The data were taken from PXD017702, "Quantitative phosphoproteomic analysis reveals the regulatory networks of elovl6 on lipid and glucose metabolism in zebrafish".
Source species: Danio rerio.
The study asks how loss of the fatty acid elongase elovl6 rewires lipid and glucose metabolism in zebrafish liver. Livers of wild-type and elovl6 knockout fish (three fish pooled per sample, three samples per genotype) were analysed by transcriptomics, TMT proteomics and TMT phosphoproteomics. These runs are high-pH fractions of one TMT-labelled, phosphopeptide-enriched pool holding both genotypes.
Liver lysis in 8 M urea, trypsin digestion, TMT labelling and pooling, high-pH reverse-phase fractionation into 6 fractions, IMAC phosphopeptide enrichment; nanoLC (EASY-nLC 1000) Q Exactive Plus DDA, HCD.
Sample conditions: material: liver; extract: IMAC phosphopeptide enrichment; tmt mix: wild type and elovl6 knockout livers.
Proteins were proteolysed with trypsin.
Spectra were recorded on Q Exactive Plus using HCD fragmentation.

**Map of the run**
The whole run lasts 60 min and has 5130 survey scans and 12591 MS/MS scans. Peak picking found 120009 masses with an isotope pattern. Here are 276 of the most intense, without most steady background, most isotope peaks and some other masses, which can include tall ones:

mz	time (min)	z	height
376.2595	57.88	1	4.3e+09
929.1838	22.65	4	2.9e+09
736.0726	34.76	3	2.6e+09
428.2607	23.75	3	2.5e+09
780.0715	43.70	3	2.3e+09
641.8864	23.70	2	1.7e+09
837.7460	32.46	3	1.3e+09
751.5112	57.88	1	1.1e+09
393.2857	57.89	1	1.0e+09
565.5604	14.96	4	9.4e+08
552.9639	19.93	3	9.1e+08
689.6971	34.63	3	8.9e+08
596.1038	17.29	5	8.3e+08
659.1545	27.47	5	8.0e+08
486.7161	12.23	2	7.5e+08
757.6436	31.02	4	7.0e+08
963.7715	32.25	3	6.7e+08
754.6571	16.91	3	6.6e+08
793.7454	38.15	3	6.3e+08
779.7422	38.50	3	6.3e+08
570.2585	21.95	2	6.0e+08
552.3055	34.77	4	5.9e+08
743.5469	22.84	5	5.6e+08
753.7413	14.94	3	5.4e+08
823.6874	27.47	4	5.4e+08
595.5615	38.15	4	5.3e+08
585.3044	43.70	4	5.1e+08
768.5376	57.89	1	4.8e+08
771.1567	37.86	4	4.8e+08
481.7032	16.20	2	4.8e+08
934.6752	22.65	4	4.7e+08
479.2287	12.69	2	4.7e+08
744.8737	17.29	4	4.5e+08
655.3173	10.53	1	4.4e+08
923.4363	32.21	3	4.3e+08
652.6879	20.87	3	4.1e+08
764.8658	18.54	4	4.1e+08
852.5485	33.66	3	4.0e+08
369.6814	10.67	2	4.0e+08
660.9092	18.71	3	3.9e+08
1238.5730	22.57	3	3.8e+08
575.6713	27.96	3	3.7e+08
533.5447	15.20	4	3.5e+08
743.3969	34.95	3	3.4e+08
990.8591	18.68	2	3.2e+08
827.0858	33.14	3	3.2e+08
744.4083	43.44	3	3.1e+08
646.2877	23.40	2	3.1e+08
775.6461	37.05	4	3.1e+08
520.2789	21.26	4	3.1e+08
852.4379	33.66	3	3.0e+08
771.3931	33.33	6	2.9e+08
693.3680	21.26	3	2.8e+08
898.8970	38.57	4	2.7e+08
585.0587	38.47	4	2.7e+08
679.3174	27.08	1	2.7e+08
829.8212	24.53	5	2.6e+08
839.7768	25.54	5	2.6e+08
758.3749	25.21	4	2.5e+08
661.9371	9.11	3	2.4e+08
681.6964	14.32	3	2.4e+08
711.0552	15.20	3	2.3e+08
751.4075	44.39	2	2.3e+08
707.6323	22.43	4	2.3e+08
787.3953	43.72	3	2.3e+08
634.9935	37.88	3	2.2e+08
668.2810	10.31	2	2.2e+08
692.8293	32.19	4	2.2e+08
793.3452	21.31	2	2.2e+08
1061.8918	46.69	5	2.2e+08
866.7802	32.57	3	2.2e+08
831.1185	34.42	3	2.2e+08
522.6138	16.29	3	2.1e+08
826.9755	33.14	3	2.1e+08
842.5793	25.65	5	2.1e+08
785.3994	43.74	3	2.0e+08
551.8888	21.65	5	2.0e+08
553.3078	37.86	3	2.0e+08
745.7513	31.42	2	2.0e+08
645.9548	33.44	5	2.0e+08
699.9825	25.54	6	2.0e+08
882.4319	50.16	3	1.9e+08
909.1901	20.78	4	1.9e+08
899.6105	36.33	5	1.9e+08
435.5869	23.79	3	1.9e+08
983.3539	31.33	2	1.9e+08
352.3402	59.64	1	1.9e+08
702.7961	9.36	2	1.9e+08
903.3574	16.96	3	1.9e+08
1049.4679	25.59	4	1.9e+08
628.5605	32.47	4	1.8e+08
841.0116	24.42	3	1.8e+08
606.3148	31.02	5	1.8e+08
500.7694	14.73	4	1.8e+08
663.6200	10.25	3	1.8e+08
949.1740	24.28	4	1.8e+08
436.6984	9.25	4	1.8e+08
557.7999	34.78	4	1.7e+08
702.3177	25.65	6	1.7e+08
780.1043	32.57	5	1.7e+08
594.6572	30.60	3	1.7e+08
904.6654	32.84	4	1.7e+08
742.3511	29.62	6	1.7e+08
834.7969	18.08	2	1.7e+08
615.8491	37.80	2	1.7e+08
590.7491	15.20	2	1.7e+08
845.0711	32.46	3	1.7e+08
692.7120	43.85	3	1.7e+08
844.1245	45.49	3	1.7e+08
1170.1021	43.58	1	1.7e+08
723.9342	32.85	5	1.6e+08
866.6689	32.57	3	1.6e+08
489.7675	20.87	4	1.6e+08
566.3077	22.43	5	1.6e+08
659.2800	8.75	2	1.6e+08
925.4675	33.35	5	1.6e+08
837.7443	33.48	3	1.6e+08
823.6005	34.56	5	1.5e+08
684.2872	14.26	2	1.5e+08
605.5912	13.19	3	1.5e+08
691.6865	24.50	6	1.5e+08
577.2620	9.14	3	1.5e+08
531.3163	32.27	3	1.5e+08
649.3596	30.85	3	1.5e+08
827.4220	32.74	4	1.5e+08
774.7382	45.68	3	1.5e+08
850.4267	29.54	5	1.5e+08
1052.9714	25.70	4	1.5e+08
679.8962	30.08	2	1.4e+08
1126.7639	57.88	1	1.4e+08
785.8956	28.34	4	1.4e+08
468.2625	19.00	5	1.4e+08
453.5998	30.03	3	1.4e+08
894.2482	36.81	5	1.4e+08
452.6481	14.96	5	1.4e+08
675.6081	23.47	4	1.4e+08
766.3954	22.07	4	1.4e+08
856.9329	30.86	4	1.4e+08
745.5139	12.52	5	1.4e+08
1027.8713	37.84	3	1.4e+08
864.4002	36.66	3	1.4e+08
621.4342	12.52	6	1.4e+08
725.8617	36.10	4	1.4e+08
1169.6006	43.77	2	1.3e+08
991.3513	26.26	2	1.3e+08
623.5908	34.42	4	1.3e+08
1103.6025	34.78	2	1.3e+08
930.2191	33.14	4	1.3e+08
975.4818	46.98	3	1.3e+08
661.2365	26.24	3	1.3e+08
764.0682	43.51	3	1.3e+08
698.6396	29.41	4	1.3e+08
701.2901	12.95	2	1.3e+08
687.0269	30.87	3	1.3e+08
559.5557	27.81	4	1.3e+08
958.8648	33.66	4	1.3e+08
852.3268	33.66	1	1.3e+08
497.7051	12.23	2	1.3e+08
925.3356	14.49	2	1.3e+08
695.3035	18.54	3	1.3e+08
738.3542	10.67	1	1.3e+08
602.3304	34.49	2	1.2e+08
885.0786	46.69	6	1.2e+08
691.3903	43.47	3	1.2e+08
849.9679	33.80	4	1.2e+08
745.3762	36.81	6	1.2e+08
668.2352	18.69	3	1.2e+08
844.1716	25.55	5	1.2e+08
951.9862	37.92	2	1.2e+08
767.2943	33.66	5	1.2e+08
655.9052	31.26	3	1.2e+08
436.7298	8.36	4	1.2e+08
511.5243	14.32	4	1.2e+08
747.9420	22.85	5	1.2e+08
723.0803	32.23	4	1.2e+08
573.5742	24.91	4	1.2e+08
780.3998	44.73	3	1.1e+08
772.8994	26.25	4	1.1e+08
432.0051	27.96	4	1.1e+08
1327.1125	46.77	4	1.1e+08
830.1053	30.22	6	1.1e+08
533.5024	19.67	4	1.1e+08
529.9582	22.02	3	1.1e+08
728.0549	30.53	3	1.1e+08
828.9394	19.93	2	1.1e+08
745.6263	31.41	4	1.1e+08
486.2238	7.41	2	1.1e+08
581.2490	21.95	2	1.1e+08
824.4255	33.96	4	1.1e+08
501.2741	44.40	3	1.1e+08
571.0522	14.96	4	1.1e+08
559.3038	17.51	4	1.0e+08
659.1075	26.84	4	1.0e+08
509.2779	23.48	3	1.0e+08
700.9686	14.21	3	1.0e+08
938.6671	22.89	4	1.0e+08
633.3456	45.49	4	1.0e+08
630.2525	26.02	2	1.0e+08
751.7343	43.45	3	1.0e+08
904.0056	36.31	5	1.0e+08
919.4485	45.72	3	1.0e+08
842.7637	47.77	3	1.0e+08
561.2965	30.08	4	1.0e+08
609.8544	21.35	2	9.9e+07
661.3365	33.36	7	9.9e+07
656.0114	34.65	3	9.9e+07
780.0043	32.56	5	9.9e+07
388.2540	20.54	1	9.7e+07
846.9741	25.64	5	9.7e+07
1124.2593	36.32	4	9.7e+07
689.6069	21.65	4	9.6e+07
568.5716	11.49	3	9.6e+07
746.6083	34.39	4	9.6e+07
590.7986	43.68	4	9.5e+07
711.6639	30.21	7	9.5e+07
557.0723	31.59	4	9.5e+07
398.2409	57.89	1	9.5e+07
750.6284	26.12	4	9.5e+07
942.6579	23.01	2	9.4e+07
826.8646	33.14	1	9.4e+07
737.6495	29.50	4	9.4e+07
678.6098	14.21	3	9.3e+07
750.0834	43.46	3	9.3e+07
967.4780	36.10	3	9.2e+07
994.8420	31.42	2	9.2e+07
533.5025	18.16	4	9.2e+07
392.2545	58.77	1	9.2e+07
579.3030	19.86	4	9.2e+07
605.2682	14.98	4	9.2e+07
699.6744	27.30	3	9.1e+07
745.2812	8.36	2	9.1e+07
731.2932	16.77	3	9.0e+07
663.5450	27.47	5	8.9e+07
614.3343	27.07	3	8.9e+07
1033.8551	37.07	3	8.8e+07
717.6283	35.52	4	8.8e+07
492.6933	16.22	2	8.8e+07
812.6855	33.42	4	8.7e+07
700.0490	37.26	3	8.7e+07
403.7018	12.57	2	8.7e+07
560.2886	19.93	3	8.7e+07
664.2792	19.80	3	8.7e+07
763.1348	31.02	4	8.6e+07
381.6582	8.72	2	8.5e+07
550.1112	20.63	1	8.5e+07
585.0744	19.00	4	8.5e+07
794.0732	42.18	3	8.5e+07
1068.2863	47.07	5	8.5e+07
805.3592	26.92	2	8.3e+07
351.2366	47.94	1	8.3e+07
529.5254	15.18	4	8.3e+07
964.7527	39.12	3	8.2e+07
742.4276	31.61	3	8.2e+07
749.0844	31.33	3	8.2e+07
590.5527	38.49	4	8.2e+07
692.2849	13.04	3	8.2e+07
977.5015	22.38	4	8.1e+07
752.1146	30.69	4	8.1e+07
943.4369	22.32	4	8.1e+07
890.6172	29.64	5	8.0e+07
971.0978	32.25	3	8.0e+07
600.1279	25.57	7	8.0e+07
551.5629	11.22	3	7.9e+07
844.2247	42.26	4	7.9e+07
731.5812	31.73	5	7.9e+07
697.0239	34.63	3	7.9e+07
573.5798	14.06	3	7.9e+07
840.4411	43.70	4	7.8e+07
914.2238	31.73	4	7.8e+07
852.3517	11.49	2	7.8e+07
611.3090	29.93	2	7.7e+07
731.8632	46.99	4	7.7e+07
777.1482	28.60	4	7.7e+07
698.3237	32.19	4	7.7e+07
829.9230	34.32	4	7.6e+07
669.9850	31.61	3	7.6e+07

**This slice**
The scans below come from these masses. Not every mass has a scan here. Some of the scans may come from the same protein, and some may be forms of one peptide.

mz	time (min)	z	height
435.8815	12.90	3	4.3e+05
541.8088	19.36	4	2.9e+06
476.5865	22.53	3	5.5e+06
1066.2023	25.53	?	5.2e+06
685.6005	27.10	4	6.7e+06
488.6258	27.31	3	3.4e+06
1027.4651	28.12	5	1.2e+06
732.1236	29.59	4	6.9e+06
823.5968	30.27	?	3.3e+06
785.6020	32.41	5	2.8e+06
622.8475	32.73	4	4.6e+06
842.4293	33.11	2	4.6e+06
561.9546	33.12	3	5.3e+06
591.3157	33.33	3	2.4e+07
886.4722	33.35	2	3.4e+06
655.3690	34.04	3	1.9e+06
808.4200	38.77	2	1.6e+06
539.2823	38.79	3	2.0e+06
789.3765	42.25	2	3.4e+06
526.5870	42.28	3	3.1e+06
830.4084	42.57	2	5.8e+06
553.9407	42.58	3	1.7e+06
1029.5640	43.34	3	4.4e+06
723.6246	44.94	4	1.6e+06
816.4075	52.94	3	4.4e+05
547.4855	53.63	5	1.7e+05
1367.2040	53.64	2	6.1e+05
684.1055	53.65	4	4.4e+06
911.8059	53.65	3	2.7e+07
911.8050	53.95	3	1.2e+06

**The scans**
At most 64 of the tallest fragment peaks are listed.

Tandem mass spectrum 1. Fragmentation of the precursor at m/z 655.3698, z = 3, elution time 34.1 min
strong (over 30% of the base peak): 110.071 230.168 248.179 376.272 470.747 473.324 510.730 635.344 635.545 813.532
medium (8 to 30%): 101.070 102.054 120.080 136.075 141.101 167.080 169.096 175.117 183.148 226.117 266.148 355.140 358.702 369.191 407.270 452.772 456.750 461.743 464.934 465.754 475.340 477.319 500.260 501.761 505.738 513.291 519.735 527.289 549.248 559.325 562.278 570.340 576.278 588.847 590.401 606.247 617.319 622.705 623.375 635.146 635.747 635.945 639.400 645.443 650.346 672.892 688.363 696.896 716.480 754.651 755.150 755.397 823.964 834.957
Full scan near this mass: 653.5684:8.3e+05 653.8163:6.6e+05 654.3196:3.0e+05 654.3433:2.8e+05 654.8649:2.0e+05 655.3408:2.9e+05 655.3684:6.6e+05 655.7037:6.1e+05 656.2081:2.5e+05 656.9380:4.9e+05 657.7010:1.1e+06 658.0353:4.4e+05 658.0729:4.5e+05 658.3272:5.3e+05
Suggested sequence: (+229.16)-RNS(+79.97)FSHIPAGLVK(+229.16) 0.75 / (+229.16)-RNSFS(+79.97)HIPAGLVK(+229.16) 0.20
Identified fragments, taking the likeliest candidate:
376.272 y1
475.340 y2
645.443 y4
716.480 y5
813.532 y6
407.270 y6 2+
519.735 b6 2+
576.278 b7 2+
358.702 b4-H3PO4 2+
470.747 b6-H3PO4 2+
510.730 b6-H2O 2+
527.289 b7-H3PO4 2+
622.705 p-H3PO4 3+
226.117 internal PAG
110.071 immonium H
120.080 immonium F
230.168 cleaved tag

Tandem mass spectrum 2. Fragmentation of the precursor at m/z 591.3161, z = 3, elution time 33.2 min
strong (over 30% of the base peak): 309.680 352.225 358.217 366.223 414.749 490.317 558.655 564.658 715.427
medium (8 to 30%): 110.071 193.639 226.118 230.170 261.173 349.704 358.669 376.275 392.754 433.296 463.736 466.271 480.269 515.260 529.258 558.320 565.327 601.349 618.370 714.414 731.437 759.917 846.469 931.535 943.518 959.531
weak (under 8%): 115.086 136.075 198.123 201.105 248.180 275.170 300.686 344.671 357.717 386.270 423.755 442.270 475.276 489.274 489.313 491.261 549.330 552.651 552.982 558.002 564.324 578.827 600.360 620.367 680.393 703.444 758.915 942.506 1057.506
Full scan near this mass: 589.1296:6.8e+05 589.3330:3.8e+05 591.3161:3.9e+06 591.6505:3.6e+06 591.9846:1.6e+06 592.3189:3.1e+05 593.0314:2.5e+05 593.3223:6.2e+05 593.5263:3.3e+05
Suggested sequence: (+229.16)-RYS(+79.97)LPMPQGGK(+229.16) 0.99
Identified fragments:
376.275 y1
433.296 y2
490.317 y3
618.370 y4
715.427 y5
358.217 y5 2+
846.469 y6
943.518 y7
386.270 b1
193.639 b1 2+
549.330 b2
275.170 b2 2+
358.669 b3 2+
463.736 b5 2+
1057.506 b6
529.258 b6 2+
600.360 y4-H2O
601.349 y4-NH3
349.704 y5-NH3 2+
309.680 b3-H3PO4 2+
731.437 b4-H3PO4
366.223 b4-H3PO4 2+
414.749 b5-H3PO4 2+
959.531 b6-H3PO4
480.269 b6-H3PO4 2+
558.655 p-H3PO4 3+
198.123 internal PQ-CO
226.118 internal PQ
136.075 immonium Y
230.170 cleaved tag

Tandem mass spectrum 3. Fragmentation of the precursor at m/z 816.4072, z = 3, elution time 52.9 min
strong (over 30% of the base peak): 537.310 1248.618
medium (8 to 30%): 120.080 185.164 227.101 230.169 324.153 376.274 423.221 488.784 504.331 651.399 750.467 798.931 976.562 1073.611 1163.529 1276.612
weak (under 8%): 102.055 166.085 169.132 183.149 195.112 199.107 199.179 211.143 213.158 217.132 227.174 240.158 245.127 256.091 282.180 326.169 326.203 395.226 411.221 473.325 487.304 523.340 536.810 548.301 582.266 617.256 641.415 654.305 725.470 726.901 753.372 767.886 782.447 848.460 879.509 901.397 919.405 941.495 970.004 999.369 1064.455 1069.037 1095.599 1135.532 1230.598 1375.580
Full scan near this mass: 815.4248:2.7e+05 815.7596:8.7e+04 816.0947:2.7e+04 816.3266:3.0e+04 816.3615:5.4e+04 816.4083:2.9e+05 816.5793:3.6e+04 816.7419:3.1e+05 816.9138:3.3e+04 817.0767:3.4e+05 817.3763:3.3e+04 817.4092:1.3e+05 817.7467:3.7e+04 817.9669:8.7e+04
Suggested sequence: unidentified

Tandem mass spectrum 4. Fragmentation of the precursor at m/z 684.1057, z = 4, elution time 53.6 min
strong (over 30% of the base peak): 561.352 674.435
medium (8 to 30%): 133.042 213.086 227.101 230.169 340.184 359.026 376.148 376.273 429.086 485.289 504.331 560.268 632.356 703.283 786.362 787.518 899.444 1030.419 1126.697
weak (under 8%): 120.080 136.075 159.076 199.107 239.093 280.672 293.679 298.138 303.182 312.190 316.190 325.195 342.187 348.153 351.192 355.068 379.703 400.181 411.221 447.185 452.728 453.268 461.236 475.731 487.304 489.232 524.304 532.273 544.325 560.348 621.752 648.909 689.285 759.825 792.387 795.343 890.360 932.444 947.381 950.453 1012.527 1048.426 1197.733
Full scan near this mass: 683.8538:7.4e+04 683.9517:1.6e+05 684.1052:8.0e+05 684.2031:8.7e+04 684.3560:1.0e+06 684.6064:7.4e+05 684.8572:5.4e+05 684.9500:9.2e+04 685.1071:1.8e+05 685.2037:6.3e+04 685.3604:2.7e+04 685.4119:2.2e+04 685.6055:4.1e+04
Suggested sequence: (+229.16)-ATT(+79.97)FC(+57.02)GTPDYIAPEILLGQK(+229.16) 0.60 / (+229.16)-AT(+79.97)TFC(+57.02)GTPDYIAPEILLGQK(+229.16) 0.40
Identified fragments, taking the likeliest candidate:
376.273 y1
504.331 y2
561.352 y3
674.435 y4
787.518 y5
1126.697 y8
1197.733 y9
890.360 b5
947.381 b6
1048.426 b7
487.304 y2-NH3
544.325 y3-NH3
485.289 b3-H3PO4
632.356 b4-H3PO4
792.387 b5-H3PO4
950.453 b7-H3PO4
1030.419 b7-H2O
159.076 internal GT
199.107 internal TP
213.086 internal PD
227.101 internal PE
298.138 internal APE
340.184 internal PEI
376.148 internal PDY
411.221 internal IAPE
453.268 internal PEIL
489.232 internal PDYI
560.268 internal PDYIA
120.080 immonium F
133.042 immonium C(cam)
136.075 immonium Y
230.169 cleaved tag

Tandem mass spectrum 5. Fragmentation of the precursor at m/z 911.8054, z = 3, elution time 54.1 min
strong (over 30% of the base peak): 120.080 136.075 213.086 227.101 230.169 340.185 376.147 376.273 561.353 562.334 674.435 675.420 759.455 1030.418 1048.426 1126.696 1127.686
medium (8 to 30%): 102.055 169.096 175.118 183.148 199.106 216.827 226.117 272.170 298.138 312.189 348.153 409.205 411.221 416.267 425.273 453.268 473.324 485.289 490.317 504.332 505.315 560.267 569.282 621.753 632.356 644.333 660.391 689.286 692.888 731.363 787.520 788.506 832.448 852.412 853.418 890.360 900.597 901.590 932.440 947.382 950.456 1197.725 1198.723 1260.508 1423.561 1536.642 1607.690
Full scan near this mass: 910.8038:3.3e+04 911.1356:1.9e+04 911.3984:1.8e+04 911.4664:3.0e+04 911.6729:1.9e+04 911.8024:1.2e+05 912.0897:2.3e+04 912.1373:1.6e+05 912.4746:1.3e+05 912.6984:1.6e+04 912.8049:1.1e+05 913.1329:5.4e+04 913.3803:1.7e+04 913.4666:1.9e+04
Suggested sequence: (+229.16)-ATT(+79.97)FC(+57.02)GTPDYIAPEILLGQK(+229.16) 0.60 / (+229.16)-AT(+79.97)TFC(+57.02)GTPDYIAPEILLGQK(+229.16) 0.40
Identified fragments, taking the likeliest candidate:
376.273 y1
504.332 y2
561.353 y3
674.435 y4
787.520 y5
900.597 y6
1126.696 y8
1197.725 y9
890.360 b5
947.382 b6
1048.426 b7
1260.508 b9
1423.561 b10
1536.642 b11
1607.690 b12
485.289 b3-H3PO4
632.356 b4-H3PO4
950.456 b7-H3PO4
1030.418 b7-H2O
298.138 internal APE
340.185 internal PEI
376.147 internal PDY
411.221 internal IAPE
453.268 internal PEIL
560.267 internal PDYIA
102.055 immonium E
120.080 immonium F
136.075 immonium Y
230.169 cleaved tag
1198.723 y9 isotope

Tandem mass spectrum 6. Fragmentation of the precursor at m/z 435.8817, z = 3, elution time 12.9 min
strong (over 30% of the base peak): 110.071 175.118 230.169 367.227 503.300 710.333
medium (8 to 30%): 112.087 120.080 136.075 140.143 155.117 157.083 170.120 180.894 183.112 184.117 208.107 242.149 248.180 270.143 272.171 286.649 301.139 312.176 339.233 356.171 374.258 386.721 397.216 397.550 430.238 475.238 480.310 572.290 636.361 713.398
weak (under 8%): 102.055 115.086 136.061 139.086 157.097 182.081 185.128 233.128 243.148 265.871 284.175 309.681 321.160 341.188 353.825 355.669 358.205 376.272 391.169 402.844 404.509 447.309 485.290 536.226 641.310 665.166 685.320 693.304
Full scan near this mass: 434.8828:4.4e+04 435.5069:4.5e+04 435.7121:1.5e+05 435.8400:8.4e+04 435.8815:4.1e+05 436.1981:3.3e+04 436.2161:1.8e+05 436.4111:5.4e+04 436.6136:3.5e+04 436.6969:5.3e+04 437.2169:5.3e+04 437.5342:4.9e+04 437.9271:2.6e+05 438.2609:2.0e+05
Suggested sequence: (+229.16)-HISS(+79.97)PYHR 0.98
Identified fragments:
175.118 y1
312.176 y2
475.238 y3
572.290 y4
286.649 y4 2+
367.227 b1
184.117 b1 2+
480.310 b2
284.175 b3 2+
641.310 y5-H3PO4
321.160 y5-H3PO4 2+
636.361 b4-H3PO4
339.233 a1
110.071 immonium H
112.087 immonium R-NH3
136.075 immonium Y
230.169 cleaved tag

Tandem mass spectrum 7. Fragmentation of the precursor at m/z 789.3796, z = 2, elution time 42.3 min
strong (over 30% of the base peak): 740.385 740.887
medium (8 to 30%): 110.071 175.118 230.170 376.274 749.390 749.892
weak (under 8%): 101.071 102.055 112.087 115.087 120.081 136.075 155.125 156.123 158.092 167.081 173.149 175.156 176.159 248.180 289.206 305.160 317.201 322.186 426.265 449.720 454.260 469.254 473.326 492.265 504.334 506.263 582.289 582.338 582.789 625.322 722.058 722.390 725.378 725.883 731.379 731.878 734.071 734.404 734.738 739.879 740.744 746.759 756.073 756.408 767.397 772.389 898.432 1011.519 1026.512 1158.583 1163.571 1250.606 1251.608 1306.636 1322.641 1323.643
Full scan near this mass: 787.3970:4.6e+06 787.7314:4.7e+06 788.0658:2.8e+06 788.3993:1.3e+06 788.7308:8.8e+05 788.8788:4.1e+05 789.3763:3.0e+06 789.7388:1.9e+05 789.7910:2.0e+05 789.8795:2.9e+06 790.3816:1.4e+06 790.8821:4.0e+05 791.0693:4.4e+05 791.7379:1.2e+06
Suggested sequence: (+229.16)-SHGNFGS(+79.97)IFFR 0.99
Identified fragments:
175.118 y1
322.186 y2
469.254 y3
582.338 y4
317.201 b1
454.260 b2
625.322 b4
772.389 b5
158.092 y1-NH3
305.160 y2-NH3
1026.512 y9-H3PO4
1163.571 y10-H3PO4
582.289 y10-H3PO4 2+
898.432 b7-H3PO4
449.720 b7-H3PO4 2+
1011.519 b8-H3PO4
506.263 b8-H3PO4 2+
1158.583 b9-H3PO4
289.206 a1
426.265 a2
740.385 p-H3PO4 2+
110.071 immonium H
112.087 immonium R-NH3
120.081 immonium F
230.170 cleaved tag
582.789 y10-H3PO4 2+ isotope
740.887 p-H3PO4 2+ isotope

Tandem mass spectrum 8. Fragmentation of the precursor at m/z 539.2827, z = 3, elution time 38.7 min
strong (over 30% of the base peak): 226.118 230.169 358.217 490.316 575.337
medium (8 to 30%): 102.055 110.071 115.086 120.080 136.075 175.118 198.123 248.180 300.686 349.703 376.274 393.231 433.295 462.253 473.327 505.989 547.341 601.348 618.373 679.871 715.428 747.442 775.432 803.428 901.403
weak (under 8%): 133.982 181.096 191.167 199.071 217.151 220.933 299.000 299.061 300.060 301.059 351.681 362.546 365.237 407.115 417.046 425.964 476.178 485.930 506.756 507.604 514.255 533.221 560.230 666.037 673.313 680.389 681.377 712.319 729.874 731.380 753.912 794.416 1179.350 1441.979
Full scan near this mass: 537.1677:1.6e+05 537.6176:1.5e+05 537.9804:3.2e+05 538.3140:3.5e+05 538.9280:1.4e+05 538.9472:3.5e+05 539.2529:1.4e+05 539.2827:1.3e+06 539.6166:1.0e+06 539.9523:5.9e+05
Against scan 2, the neutral mass is about 156.10 Da lighter. Shared peaks include that scan's y1, y2, y3, y4, y5 and y5 2+. Moved by the same mass: that scan's b2 to 393.231 (b1 here), b6 to 901.403 (b5 here).
Suggested sequence: (+229.16)-YS(+79.97)LPMPQGGK(+229.16) 0.99
Identified fragments:
376.274 y1
433.295 y2
217.151 y2 2+
490.316 y3
618.373 y4
715.428 y5
358.217 y5 2+
393.231 b1
560.230 b2
673.313 b3
901.403 b5
601.348 y4-NH3
349.703 y5-NH3 2+
462.253 b2-H3PO4
575.337 b3-H3PO4
803.428 b5-H3PO4
365.237 a1
198.123 internal PQ-CO
226.118 internal PQ
136.075 immonium Y
230.169 cleaved tag

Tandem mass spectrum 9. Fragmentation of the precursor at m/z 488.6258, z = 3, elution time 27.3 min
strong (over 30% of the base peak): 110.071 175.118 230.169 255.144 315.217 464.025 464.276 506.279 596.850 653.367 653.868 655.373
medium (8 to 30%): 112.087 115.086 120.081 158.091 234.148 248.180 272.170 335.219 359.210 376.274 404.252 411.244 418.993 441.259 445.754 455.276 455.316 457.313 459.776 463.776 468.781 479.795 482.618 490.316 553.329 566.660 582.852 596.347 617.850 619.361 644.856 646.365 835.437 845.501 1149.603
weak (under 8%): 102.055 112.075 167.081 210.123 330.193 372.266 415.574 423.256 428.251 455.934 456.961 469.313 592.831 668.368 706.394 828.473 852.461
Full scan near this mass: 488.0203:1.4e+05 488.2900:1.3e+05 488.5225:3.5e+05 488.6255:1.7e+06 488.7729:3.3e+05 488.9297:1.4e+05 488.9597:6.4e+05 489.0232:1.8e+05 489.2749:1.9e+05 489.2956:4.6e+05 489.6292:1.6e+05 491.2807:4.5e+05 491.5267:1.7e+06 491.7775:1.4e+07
Suggested sequence: (+229.16)-EFLSEK(+229.16)PR 0.99
Identified fragments:
175.118 y1
272.170 y2
315.217 y3 2+
845.501 y5
423.256 y5 2+
479.795 y6 2+
553.329 y7 2+
359.210 b1
506.279 b2
619.361 b3
706.394 b4
835.437 b5
596.850 b6 2+
158.091 y1-NH3
255.144 y2-NH3
828.473 y5-NH3
482.618 p-H2O 3+
102.055 immonium E
112.087 immonium R-NH3
120.081 immonium F
230.169 cleaved tag

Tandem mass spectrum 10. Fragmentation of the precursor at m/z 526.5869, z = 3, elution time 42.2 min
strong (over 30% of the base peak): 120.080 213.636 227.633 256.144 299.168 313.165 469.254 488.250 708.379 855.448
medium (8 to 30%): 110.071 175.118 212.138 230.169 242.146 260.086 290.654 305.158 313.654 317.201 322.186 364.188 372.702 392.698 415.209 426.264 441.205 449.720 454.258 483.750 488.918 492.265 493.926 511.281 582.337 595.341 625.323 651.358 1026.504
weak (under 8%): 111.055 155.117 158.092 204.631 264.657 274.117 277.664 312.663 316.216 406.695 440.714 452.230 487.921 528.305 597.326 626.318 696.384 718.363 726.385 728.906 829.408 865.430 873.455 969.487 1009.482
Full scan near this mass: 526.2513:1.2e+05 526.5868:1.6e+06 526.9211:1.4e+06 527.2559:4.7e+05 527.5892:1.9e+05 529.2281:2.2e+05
Same neutral mass as scan 7, in a different charge state and at about the same time. Recurring here: scan 7's b1, b2, b4, y1, y2, y3 and y4.
Suggested sequence: (+229.16)-SHGNFGS(+79.97)IFFR 0.99
Identified fragments:
175.118 y1
322.186 y2
469.254 y3
582.337 y4
317.201 b1
454.258 b2
227.633 b2 2+
511.281 b3
256.144 b3 2+
625.323 b4
313.165 b4 2+
829.408 b6
415.209 b6 2+
158.092 y1-NH3
305.158 y2-NH3
452.230 y3-NH3
651.358 y5-H3PO4
708.379 y6-H3PO4
855.448 y7-H3PO4
969.487 y8-H3PO4
1026.504 y9-H3PO4
406.695 b6-NH3 2+
449.720 b7-H3PO4 2+
426.264 a2
597.326 a4
493.926 p-H3PO4 3+
110.071 immonium H
120.080 immonium F
230.169 cleaved tag

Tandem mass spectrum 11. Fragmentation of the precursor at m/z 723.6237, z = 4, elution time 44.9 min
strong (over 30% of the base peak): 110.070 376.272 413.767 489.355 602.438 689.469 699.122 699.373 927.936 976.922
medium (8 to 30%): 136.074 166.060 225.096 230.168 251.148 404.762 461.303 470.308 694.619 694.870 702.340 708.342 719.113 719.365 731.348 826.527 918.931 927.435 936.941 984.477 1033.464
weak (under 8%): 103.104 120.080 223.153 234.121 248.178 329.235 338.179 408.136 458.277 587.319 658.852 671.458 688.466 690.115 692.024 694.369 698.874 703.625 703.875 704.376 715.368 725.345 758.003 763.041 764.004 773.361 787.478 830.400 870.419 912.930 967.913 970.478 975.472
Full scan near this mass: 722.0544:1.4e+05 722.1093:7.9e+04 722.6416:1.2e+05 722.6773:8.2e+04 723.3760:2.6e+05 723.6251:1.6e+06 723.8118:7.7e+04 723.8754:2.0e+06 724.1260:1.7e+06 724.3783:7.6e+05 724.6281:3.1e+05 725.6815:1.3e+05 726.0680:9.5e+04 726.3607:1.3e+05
Suggested sequence: (+229.16)-VEES(+79.97)SSK(+229.16)EMYEDIHSLIK(+229.16) 0.60 / (+229.16)-VEESS(+79.97)SK(+229.16)EMYEDIHSLIK(+229.16) 0.25 / (+229.16)-VEESSS(+79.97)K(+229.16)EMYEDIHSLIK(+229.16) 0.15
Identified fragments, taking the likeliest candidate:
376.272 y1
489.355 y2
602.438 y3
689.469 y4
826.527 y5
413.767 y5 2+
470.308 y6 2+
329.235 b1
458.277 b2
587.319 b3
773.361 b9 2+
976.922 b12 2+
1033.464 b13 2+
764.004 b15 3+
671.458 y4-H2O
404.762 y5-H2O 2+
461.303 y6-H2O 2+
830.400 b6-H3PO4
658.852 b8-H3PO4 2+
870.419 b11-H3PO4 2+
927.936 b12-H3PO4 2+
967.913 b12-H2O 2+
984.477 b13-H3PO4 2+
699.122 p-H3PO4 4+
719.113 p-H2O 4+
719.365 p-NH3 4+
223.153 internal IH-CO
225.096 internal HS
251.148 internal IH
338.179 internal IHS
408.136 internal YED
110.070 immonium H
136.074 immonium Y
230.168 cleaved tag
699.373 p-H3PO4 4+ isotope

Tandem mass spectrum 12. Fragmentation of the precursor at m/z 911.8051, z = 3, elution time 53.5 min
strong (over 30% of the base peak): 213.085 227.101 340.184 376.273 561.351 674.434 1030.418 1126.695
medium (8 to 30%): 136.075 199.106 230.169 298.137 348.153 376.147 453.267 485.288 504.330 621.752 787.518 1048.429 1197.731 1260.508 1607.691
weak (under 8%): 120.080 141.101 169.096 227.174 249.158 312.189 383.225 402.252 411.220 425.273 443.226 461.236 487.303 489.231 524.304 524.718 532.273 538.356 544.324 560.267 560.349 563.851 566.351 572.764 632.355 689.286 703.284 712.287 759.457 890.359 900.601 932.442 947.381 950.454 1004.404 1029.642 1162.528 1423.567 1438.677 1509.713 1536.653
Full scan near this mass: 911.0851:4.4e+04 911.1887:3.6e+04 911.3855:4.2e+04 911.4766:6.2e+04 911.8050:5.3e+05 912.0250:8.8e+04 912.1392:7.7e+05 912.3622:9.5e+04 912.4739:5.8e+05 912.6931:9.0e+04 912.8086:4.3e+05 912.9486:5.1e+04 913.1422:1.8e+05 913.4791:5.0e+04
Suggested sequence: (+229.16)-ATT(+79.97)FC(+57.02)GTPDYIAPEILLGQK(+229.16) 0.95
Identified fragments:
376.273 y1
504.330 y2
561.351 y3
674.434 y4
787.518 y5
900.601 y6
1029.642 y7
1126.695 y8
563.851 y8 2+
1197.731 y9
402.252 b2
890.359 b5
947.381 b6
1048.429 b7
1260.508 b9
1423.567 b10
1536.653 b11
1607.691 b12
487.303 y2-NH3
544.324 y3-NH3
485.288 b3-H3PO4
632.355 b4-H3PO4
950.454 b7-H3PO4
1030.418 b7-H2O
1162.528 b9-H3PO4
1438.677 b11-H3PO4
1509.713 b12-H3PO4
141.101 internal AP-CO
169.096 internal AP
199.106 internal TP
213.085 internal PD
227.101 internal PE
227.174 internal IL
298.137 internal APE
340.184 internal PEI
376.147 internal PDY
411.220 internal IAPE
453.267 internal PEIL
489.231 internal PDYI
560.267 internal PDYIA
566.351 internal PEILL
120.080 immonium F
136.075 immonium Y
230.169 cleaved tag

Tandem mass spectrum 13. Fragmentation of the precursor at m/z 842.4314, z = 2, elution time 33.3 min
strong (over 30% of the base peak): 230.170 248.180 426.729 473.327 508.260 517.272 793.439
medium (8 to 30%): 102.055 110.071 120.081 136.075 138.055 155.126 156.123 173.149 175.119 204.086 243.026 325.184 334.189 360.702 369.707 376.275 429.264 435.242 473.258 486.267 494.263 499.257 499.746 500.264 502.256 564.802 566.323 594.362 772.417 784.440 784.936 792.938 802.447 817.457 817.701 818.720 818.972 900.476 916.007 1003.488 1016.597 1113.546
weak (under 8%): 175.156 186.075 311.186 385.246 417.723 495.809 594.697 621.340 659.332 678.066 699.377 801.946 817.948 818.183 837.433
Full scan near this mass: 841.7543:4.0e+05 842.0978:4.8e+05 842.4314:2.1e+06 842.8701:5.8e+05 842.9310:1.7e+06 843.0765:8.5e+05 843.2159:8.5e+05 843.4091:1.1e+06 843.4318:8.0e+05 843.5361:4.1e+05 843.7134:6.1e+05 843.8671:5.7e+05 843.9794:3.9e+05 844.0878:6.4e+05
Suggested sequence: (+229.16)-GGEWLQSGS(+79.97)PK(+229.16) 0.75 / (+229.16)-GGEWLQS(+79.97)GSPK(+229.16) 0.20
Identified fragments, taking the likeliest candidate:
376.275 y1
473.327 y2
473.258 b3
659.332 b4
772.417 b5
900.476 b6
1113.546 b9-H3PO4
793.439 p-H3PO4 2+
102.055 immonium E
230.170 cleaved tag

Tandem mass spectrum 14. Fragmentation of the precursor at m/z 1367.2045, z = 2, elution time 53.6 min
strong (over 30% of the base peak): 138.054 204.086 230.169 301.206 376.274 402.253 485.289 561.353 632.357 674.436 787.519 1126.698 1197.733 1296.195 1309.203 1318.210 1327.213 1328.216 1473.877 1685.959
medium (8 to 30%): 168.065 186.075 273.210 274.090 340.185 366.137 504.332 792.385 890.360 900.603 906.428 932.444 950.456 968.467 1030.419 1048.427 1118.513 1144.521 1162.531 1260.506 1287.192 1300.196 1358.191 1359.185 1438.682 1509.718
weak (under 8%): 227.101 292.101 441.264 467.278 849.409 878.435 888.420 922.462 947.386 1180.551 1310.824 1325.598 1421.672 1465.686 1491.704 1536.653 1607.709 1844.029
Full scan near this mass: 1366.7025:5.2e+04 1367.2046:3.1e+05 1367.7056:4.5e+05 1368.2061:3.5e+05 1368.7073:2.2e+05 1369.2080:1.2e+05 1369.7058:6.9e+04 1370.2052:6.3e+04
Same neutral mass as scan 12, in a different charge state and at about the same time. Recurring here: that scan's y1, y2, y3, y4, y5, y6, y8 and y9.
Suggested sequence: (+229.16)-ATT(+79.97)FC(+57.02)GTPDYIAPEILLGQK(+229.16) 0.98
Identified fragments:
376.274 y1
504.332 y2
561.353 y3
674.436 y4
787.519 y5
900.603 y6
1126.698 y8
1197.733 y9
1310.824 y10
1473.877 y11
1685.959 y13
1844.029 y15
301.206 b1
402.253 b2
890.360 b5
947.386 b6
1048.427 b7
1260.506 b9
1536.653 b11
485.289 b3-H3PO4
632.357 b4-H3PO4
792.385 b5-H3PO4
849.409 b6-H3PO4
950.456 b7-H3PO4
1030.419 b7-H2O
1162.531 b9-H3PO4
1325.598 b10-H3PO4
1438.682 b11-H3PO4
1509.718 b12-H3PO4
273.210 a1
1318.210 p-H3PO4 2+
1358.191 p-H2O 2+
227.101 internal PE
340.185 internal PEI
230.169 cleaved tag

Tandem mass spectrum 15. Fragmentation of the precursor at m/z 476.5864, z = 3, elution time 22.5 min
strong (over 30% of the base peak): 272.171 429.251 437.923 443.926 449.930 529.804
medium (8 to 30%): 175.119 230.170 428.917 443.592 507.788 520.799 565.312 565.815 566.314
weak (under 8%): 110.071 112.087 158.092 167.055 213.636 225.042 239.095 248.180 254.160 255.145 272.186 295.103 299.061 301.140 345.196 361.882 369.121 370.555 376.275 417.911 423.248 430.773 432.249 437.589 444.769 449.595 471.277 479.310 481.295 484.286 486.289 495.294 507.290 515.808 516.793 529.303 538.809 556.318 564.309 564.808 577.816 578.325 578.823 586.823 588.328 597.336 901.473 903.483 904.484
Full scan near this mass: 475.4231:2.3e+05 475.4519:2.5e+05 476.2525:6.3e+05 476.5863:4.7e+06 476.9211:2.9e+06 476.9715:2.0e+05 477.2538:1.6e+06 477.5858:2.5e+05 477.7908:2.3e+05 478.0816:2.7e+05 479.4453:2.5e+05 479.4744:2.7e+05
Suggested sequence: (+229.16)-DWK(+229.16)TS(+79.97)PR 0.98
Identified fragments:
175.119 y1
272.171 y2
345.196 b1
444.769 b3 2+
495.294 b4 2+
158.092 y1-NH3
254.160 y2-H2O
255.145 y2-NH3
486.289 b4-H2O 2+
529.804 b5-H3PO4 2+
578.325 b6-H3PO4 2+
443.926 p-H3PO4 3+
112.087 immonium R-NH3
230.170 cleaved tag
578.823 b6-H3PO4 2+ isotope

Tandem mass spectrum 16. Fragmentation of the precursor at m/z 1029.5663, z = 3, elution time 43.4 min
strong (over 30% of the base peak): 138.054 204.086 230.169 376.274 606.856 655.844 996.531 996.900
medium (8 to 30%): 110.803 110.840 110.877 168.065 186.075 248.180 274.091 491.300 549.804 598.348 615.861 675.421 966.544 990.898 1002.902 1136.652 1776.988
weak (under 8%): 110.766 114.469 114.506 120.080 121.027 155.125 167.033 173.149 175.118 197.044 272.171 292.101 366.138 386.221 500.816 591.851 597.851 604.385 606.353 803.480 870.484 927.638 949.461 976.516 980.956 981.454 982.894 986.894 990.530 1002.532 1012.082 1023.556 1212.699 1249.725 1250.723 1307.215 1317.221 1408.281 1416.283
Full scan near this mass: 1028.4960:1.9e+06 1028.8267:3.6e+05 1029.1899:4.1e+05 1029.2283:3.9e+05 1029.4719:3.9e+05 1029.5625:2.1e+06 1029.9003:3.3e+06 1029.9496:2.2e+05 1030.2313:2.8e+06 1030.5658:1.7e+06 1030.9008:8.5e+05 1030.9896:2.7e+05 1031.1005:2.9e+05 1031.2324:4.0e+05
Suggested sequence: (+229.16)-S(+79.97)STK(+229.16)RPDPTLSEIGIYQAIDK(+229.16) 0.50 / (+229.16)-SS(+79.97)TK(+229.16)RPDPTLSEIGIYQAIDK(+229.16) 0.45 / (+229.16)-SST(+79.97)K(+229.16)RPDPTLSEIGIYQAIDK(+229.16) 0.05
Identified fragments, taking the likeliest candidate:
376.274 y1
491.300 y2
604.385 y3
675.421 y4
803.480 y5
966.544 y6
1136.652 y8
1249.725 y9
1776.988 y14
549.804 b5 2+
655.844 b7 2+
386.221 b2-H3PO4
500.816 b5-H3PO4 2+
1212.699 b7-H3PO4
606.856 b7-H3PO4 2+
870.484 b12-H3PO4 2+
1012.082 b15-H3PO4 2+
1307.215 b20-H3PO4 2+
996.900 p-H3PO4 3+
1023.556 p-H2O 3+
230.169 cleaved tag
1250.723 y9 isotope

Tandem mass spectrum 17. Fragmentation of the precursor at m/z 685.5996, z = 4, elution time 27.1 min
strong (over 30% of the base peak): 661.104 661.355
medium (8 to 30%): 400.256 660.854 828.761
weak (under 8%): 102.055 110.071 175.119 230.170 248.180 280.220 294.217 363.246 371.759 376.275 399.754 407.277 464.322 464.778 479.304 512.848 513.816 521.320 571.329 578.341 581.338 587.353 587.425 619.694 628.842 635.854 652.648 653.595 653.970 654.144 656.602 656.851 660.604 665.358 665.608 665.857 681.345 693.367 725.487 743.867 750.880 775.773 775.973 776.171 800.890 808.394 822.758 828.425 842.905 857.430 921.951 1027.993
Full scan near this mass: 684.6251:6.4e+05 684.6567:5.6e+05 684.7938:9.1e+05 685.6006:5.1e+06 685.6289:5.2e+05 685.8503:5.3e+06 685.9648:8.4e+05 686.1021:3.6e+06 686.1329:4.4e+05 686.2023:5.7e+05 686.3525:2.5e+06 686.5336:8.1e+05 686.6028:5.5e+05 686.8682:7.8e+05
Suggested sequence: (+229.16)-K(+229.16)AAHSSDSEDQC(+57.02)ISESTAK(+229.16) picked at isotope +1 0.20 / (+229.16)-K(+229.16)AAHSSDSEDQ(+0.98)C(+57.02)ISESTAK(+229.16) 0.15
Identified fragments, taking the likeliest candidate:
376.275 y1
587.425 b1
294.217 b1 2+
102.055 immonium E
110.071 immonium H
230.170 cleaved tag

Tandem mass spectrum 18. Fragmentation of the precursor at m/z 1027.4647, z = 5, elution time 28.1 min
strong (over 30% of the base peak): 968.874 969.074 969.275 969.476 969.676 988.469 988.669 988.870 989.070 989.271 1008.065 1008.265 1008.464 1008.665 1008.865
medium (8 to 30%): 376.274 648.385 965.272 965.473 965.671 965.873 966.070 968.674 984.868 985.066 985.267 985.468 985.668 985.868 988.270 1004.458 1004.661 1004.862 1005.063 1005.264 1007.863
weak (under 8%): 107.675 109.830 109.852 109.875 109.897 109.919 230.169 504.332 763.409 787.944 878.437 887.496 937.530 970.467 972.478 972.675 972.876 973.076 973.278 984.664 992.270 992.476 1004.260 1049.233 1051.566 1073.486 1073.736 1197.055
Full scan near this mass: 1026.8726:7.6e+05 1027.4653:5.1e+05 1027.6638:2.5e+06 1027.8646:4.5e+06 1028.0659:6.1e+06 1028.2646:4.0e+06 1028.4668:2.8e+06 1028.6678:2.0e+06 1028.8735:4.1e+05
Suggested sequence: unknown

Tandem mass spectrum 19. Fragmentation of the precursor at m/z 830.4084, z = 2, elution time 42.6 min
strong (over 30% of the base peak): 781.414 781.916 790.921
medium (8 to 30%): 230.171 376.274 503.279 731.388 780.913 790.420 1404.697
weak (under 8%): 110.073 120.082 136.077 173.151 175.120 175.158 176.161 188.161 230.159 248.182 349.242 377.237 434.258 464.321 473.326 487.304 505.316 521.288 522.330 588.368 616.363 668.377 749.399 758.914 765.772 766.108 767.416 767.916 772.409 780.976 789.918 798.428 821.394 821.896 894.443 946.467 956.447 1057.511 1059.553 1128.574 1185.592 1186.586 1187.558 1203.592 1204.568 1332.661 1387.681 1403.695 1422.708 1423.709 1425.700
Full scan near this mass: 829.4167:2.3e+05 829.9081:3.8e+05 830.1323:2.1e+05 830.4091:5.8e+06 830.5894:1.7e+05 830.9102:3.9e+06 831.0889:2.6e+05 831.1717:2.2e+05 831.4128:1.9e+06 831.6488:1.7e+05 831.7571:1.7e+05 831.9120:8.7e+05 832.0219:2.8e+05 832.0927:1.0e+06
Suggested sequence: (+229.16)-FGS(+79.97)IDYYEK(+229.16) 0.99
Identified fragments:
376.274 y1
505.316 y2
668.377 y3
946.467 y5
1059.553 y6
377.237 b1
434.258 b2
487.304 y2-H2O
1128.574 y7-H3PO4
1185.592 y8-H3PO4
503.279 b3-H3PO4
616.363 b4-H3PO4
731.388 b5-H3PO4
894.443 b6-H3PO4
1057.511 b7-H3PO4
349.242 a1
781.414 p-H3PO4 2+
821.394 p-H2O 2+
821.896 p-NH3 2+
120.082 immonium F
136.077 immonium Y
230.171 cleaved tag
781.916 p-H3PO4 2+ isotope
1186.586 y8-H3PO4 isotope

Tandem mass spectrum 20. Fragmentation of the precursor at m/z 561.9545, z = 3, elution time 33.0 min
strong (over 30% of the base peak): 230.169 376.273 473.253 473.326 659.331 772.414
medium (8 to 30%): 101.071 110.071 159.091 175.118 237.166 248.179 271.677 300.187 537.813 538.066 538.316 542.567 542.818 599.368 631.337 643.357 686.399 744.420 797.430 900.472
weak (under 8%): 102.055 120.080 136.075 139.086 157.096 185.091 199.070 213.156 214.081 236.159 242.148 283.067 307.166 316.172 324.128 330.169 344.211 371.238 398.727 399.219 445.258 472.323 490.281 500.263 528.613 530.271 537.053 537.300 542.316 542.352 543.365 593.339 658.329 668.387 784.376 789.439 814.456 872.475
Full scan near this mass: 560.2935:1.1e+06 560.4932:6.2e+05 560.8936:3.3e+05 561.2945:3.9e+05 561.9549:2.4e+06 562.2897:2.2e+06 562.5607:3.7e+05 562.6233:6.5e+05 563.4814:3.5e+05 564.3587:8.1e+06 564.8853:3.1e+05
Suggested sequence: (+229.16)-GGEWLQSGS(+79.97)PK(+229.16) 0.99
Identified fragments:
376.273 y1
473.326 y2
237.166 y2 2+
784.376 y5
344.211 b2
473.253 b3
659.331 b4
772.414 b5
900.472 b6
542.352 y3-H3PO4
271.677 y3-H3PO4 2+
599.368 y4-H3PO4
300.187 y4-H3PO4 2+
686.399 y5-H3PO4
814.456 y6-H3PO4
445.258 a3
631.337 a4
744.420 a5
872.475 a6
242.148 internal LQ
101.071 immonium Q
102.055 immonium E
159.091 immonium W
230.169 cleaved tag

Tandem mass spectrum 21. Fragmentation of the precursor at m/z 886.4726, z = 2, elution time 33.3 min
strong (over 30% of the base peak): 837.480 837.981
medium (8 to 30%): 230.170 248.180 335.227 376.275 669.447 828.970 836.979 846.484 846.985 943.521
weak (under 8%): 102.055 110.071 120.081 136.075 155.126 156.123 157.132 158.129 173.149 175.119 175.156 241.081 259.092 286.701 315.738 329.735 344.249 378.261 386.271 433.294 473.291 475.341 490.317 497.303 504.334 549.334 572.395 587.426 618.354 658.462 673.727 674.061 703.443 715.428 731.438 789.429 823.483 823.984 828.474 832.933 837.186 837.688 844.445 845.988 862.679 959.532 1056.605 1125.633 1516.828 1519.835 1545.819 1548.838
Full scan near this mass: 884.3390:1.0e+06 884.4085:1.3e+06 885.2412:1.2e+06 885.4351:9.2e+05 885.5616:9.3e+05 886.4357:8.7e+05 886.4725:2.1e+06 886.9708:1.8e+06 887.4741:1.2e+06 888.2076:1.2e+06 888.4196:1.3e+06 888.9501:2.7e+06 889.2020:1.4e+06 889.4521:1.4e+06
The same neutral mass as scan 2, at another charge and at about the same time. Shared peaks include that scan's b1, b2, y1, y2, y3, y5 and y7.
Suggested sequence: (+229.16)-RYS(+79.97)LPMPQGGK(+229.16) 0.99
Identified fragments:
376.275 y1
433.294 y2
490.317 y3
715.428 y5
943.521 y7
1056.605 y8
386.271 b1
549.334 b2
473.291 y3-NH3
1125.633 y9-H3PO4
618.354 b3-H3PO4
731.438 b4-H3PO4
959.532 b6-H3PO4
837.480 p-H3PO4 2+
136.075 immonium Y
230.170 cleaved tag
837.981 p-H3PO4 2+ isotope

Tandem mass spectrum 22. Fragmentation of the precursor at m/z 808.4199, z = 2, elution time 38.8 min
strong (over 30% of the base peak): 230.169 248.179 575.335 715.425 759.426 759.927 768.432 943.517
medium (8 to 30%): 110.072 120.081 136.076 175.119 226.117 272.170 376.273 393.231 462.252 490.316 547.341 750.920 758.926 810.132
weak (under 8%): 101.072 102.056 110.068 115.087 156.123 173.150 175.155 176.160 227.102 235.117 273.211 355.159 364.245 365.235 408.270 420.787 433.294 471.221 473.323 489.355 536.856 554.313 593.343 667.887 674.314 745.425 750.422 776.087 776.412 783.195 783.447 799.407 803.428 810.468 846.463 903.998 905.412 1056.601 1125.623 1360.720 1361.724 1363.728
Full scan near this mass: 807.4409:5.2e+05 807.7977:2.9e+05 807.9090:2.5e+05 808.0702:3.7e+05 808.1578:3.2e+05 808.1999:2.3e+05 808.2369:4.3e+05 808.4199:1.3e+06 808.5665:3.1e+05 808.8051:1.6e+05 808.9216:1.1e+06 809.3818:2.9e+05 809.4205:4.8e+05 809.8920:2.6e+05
Same neutral mass as scan 8, in a different charge state and at about the same time. Recurring here: that scan's b1, y1, y2, y3 and y5.
Suggested sequence: (+229.16)-YS(+79.97)LPMPQGGK(+229.16) 0.99
Identified fragments:
376.273 y1
433.294 y2
490.316 y3
715.425 y5
846.463 y6
943.517 y7
1056.601 y8
393.231 b1
1125.623 y9-H3PO4
462.252 b2-H3PO4
575.335 b3-H3PO4
803.428 b5-H3PO4
365.235 a1
759.426 p-H3PO4 2+
799.407 p-H2O 2+
101.072 immonium Q
136.076 immonium Y
230.169 cleaved tag
759.927 p-H3PO4 2+ isotope

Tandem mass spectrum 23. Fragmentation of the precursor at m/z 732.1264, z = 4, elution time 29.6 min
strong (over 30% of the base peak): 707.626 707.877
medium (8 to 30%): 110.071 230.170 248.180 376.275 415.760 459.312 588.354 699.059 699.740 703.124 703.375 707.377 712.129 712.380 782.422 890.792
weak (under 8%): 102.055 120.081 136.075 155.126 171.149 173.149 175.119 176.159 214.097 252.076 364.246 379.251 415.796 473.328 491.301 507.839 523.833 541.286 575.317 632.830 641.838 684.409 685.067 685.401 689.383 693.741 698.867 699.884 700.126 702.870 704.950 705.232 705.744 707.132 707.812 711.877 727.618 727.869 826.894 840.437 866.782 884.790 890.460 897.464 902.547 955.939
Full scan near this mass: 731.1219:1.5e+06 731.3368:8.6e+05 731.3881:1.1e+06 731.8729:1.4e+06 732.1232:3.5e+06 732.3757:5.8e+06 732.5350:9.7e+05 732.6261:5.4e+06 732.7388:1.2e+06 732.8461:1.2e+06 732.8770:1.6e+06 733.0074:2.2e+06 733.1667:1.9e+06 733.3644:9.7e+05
Suggested sequence: (+229.16)-AGK(+229.16)DYSS(+79.97)DWSDEESPK(+229.16)K(+229.16) 0.55 / (+229.16)-AGK(+229.16)DYS(+79.97)SDWSDEESPK(+229.16)K(+229.16) 0.45
Identified fragments, taking the likeliest candidate:
376.275 y1
415.796 y3 2+
459.312 y4 2+
523.833 y5 2+
588.354 y6 2+
689.383 y8 2+
782.422 y9 2+
415.760 b4 2+
575.317 b7-H3PO4 2+
632.830 b8-H3PO4 2+
826.894 b11-H3PO4 2+
955.939 b13-H3PO4 2+
707.626 p-H3PO4 4+
727.618 p-H2O 4+
727.869 p-NH3 4+
102.055 immonium E
136.075 immonium Y
230.170 cleaved tag
707.877 p-H3PO4 4+ isotope

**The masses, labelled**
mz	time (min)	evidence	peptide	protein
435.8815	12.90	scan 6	(+229.16)-HISS(+79.97)PYHR	edc4
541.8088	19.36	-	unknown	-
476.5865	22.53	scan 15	(+229.16)-DWK(+229.16)TS(+79.97)PR	edc4
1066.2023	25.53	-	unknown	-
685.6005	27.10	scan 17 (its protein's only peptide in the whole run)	(+229.16)-K(+229.16)AAHSSDSEDQC(+57.02)ISESTAK(+229.16) picked at isotope +1 (only a guess)	arid4b, if the peptide is right (rests on one peptide)
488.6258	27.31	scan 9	(+229.16)-EFLSEK(+229.16)PR	prkcdb
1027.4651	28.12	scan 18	unknown	-
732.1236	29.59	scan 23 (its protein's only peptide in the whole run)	(+229.16)-AGK(+229.16)DYSS(+79.97)DWSDEESPK(+229.16)K(+229.16) (site uncertain)	pacsin3 (rests on one peptide)
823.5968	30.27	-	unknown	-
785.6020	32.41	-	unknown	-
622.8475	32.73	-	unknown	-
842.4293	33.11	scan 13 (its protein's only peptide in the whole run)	(+229.16)-GGEWLQSGS(+79.97)PK(+229.16) (site uncertain)	arid4b (rests on one peptide)
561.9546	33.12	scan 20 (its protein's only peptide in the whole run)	(+229.16)-GGEWLQSGS(+79.97)PK(+229.16)	arid4b (rests on one peptide)
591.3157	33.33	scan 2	(+229.16)-RYS(+79.97)LPMPQGGK(+229.16)	nob1
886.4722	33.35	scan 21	(+229.16)-RYS(+79.97)LPMPQGGK(+229.16)	nob1
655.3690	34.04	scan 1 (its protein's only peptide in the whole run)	(+229.16)-RNS(+79.97)FSHIPAGLVK(+229.16) (site uncertain)	Pleckstrin homology domain-containing, family G (with RhoGef domain) member 2 (A0AB32TJC5) (rests on one peptide)
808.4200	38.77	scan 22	(+229.16)-YS(+79.97)LPMPQGGK(+229.16)	nob1
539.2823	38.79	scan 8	(+229.16)-YS(+79.97)LPMPQGGK(+229.16)	nob1
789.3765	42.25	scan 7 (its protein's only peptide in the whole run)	(+229.16)-SHGNFGS(+79.97)IFFR	sult6b1 (rests on one peptide)
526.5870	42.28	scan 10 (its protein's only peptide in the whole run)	(+229.16)-SHGNFGS(+79.97)IFFR	sult6b1 (rests on one peptide)
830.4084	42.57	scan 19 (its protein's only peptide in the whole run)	(+229.16)-FGS(+79.97)IDYYEK(+229.16)	rbm4.2 (rests on one peptide)
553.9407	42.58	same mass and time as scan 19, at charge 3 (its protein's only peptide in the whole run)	(+229.16)-FGS(+79.97)IDYYEK(+229.16)	rbm4.2 (rests on one peptide)
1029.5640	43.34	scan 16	(+229.16)-S(+79.97)STK(+229.16)RPDPTLSEIGIYQAIDK(+229.16) (site uncertain)	prkcdb
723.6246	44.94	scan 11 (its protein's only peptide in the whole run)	(+229.16)-VEES(+79.97)SSK(+229.16)EMYEDIHSLIK(+229.16) (site uncertain)	Complement component C9 (B8A565) (rests on one peptide)
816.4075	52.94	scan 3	unknown	-
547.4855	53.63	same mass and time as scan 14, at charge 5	(+229.16)-ATT(+79.97)FC(+57.02)GTPDYIAPEILLGQK(+229.16)	prkcdb
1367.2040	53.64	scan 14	(+229.16)-ATT(+79.97)FC(+57.02)GTPDYIAPEILLGQK(+229.16)	prkcdb
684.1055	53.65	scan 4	(+229.16)-ATT(+79.97)FC(+57.02)GTPDYIAPEILLGQK(+229.16) (site uncertain)	prkcdb
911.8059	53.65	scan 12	(+229.16)-ATT(+79.97)FC(+57.02)GTPDYIAPEILLGQK(+229.16)	prkcdb
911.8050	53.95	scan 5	(+229.16)-ATT(+79.97)FC(+57.02)GTPDYIAPEILLGQK(+229.16) (site uncertain)	prkcdb

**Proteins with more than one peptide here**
- Scans 2, 8, 21 and 22: 2 peptides of RNA-binding protein NOB1 (nob1, I3ISV3). These scans cover residues 352-362 of its 440 residues.
- Scans 4, 5, 9, 12, 14 and 16: 3 peptides of Protein kinase C delta type (prkcdb, A0A8M9QDJ7). These scans cover residues 299-319, 514-533 and 645-652 of its 685 residues.
- Scans 6 and 15: 2 peptides of Enhancer of mRNA-decapping protein 4 (edc4, Q1LUT1). These scans cover residues 843-850 and 896-902 of its 1384 residues.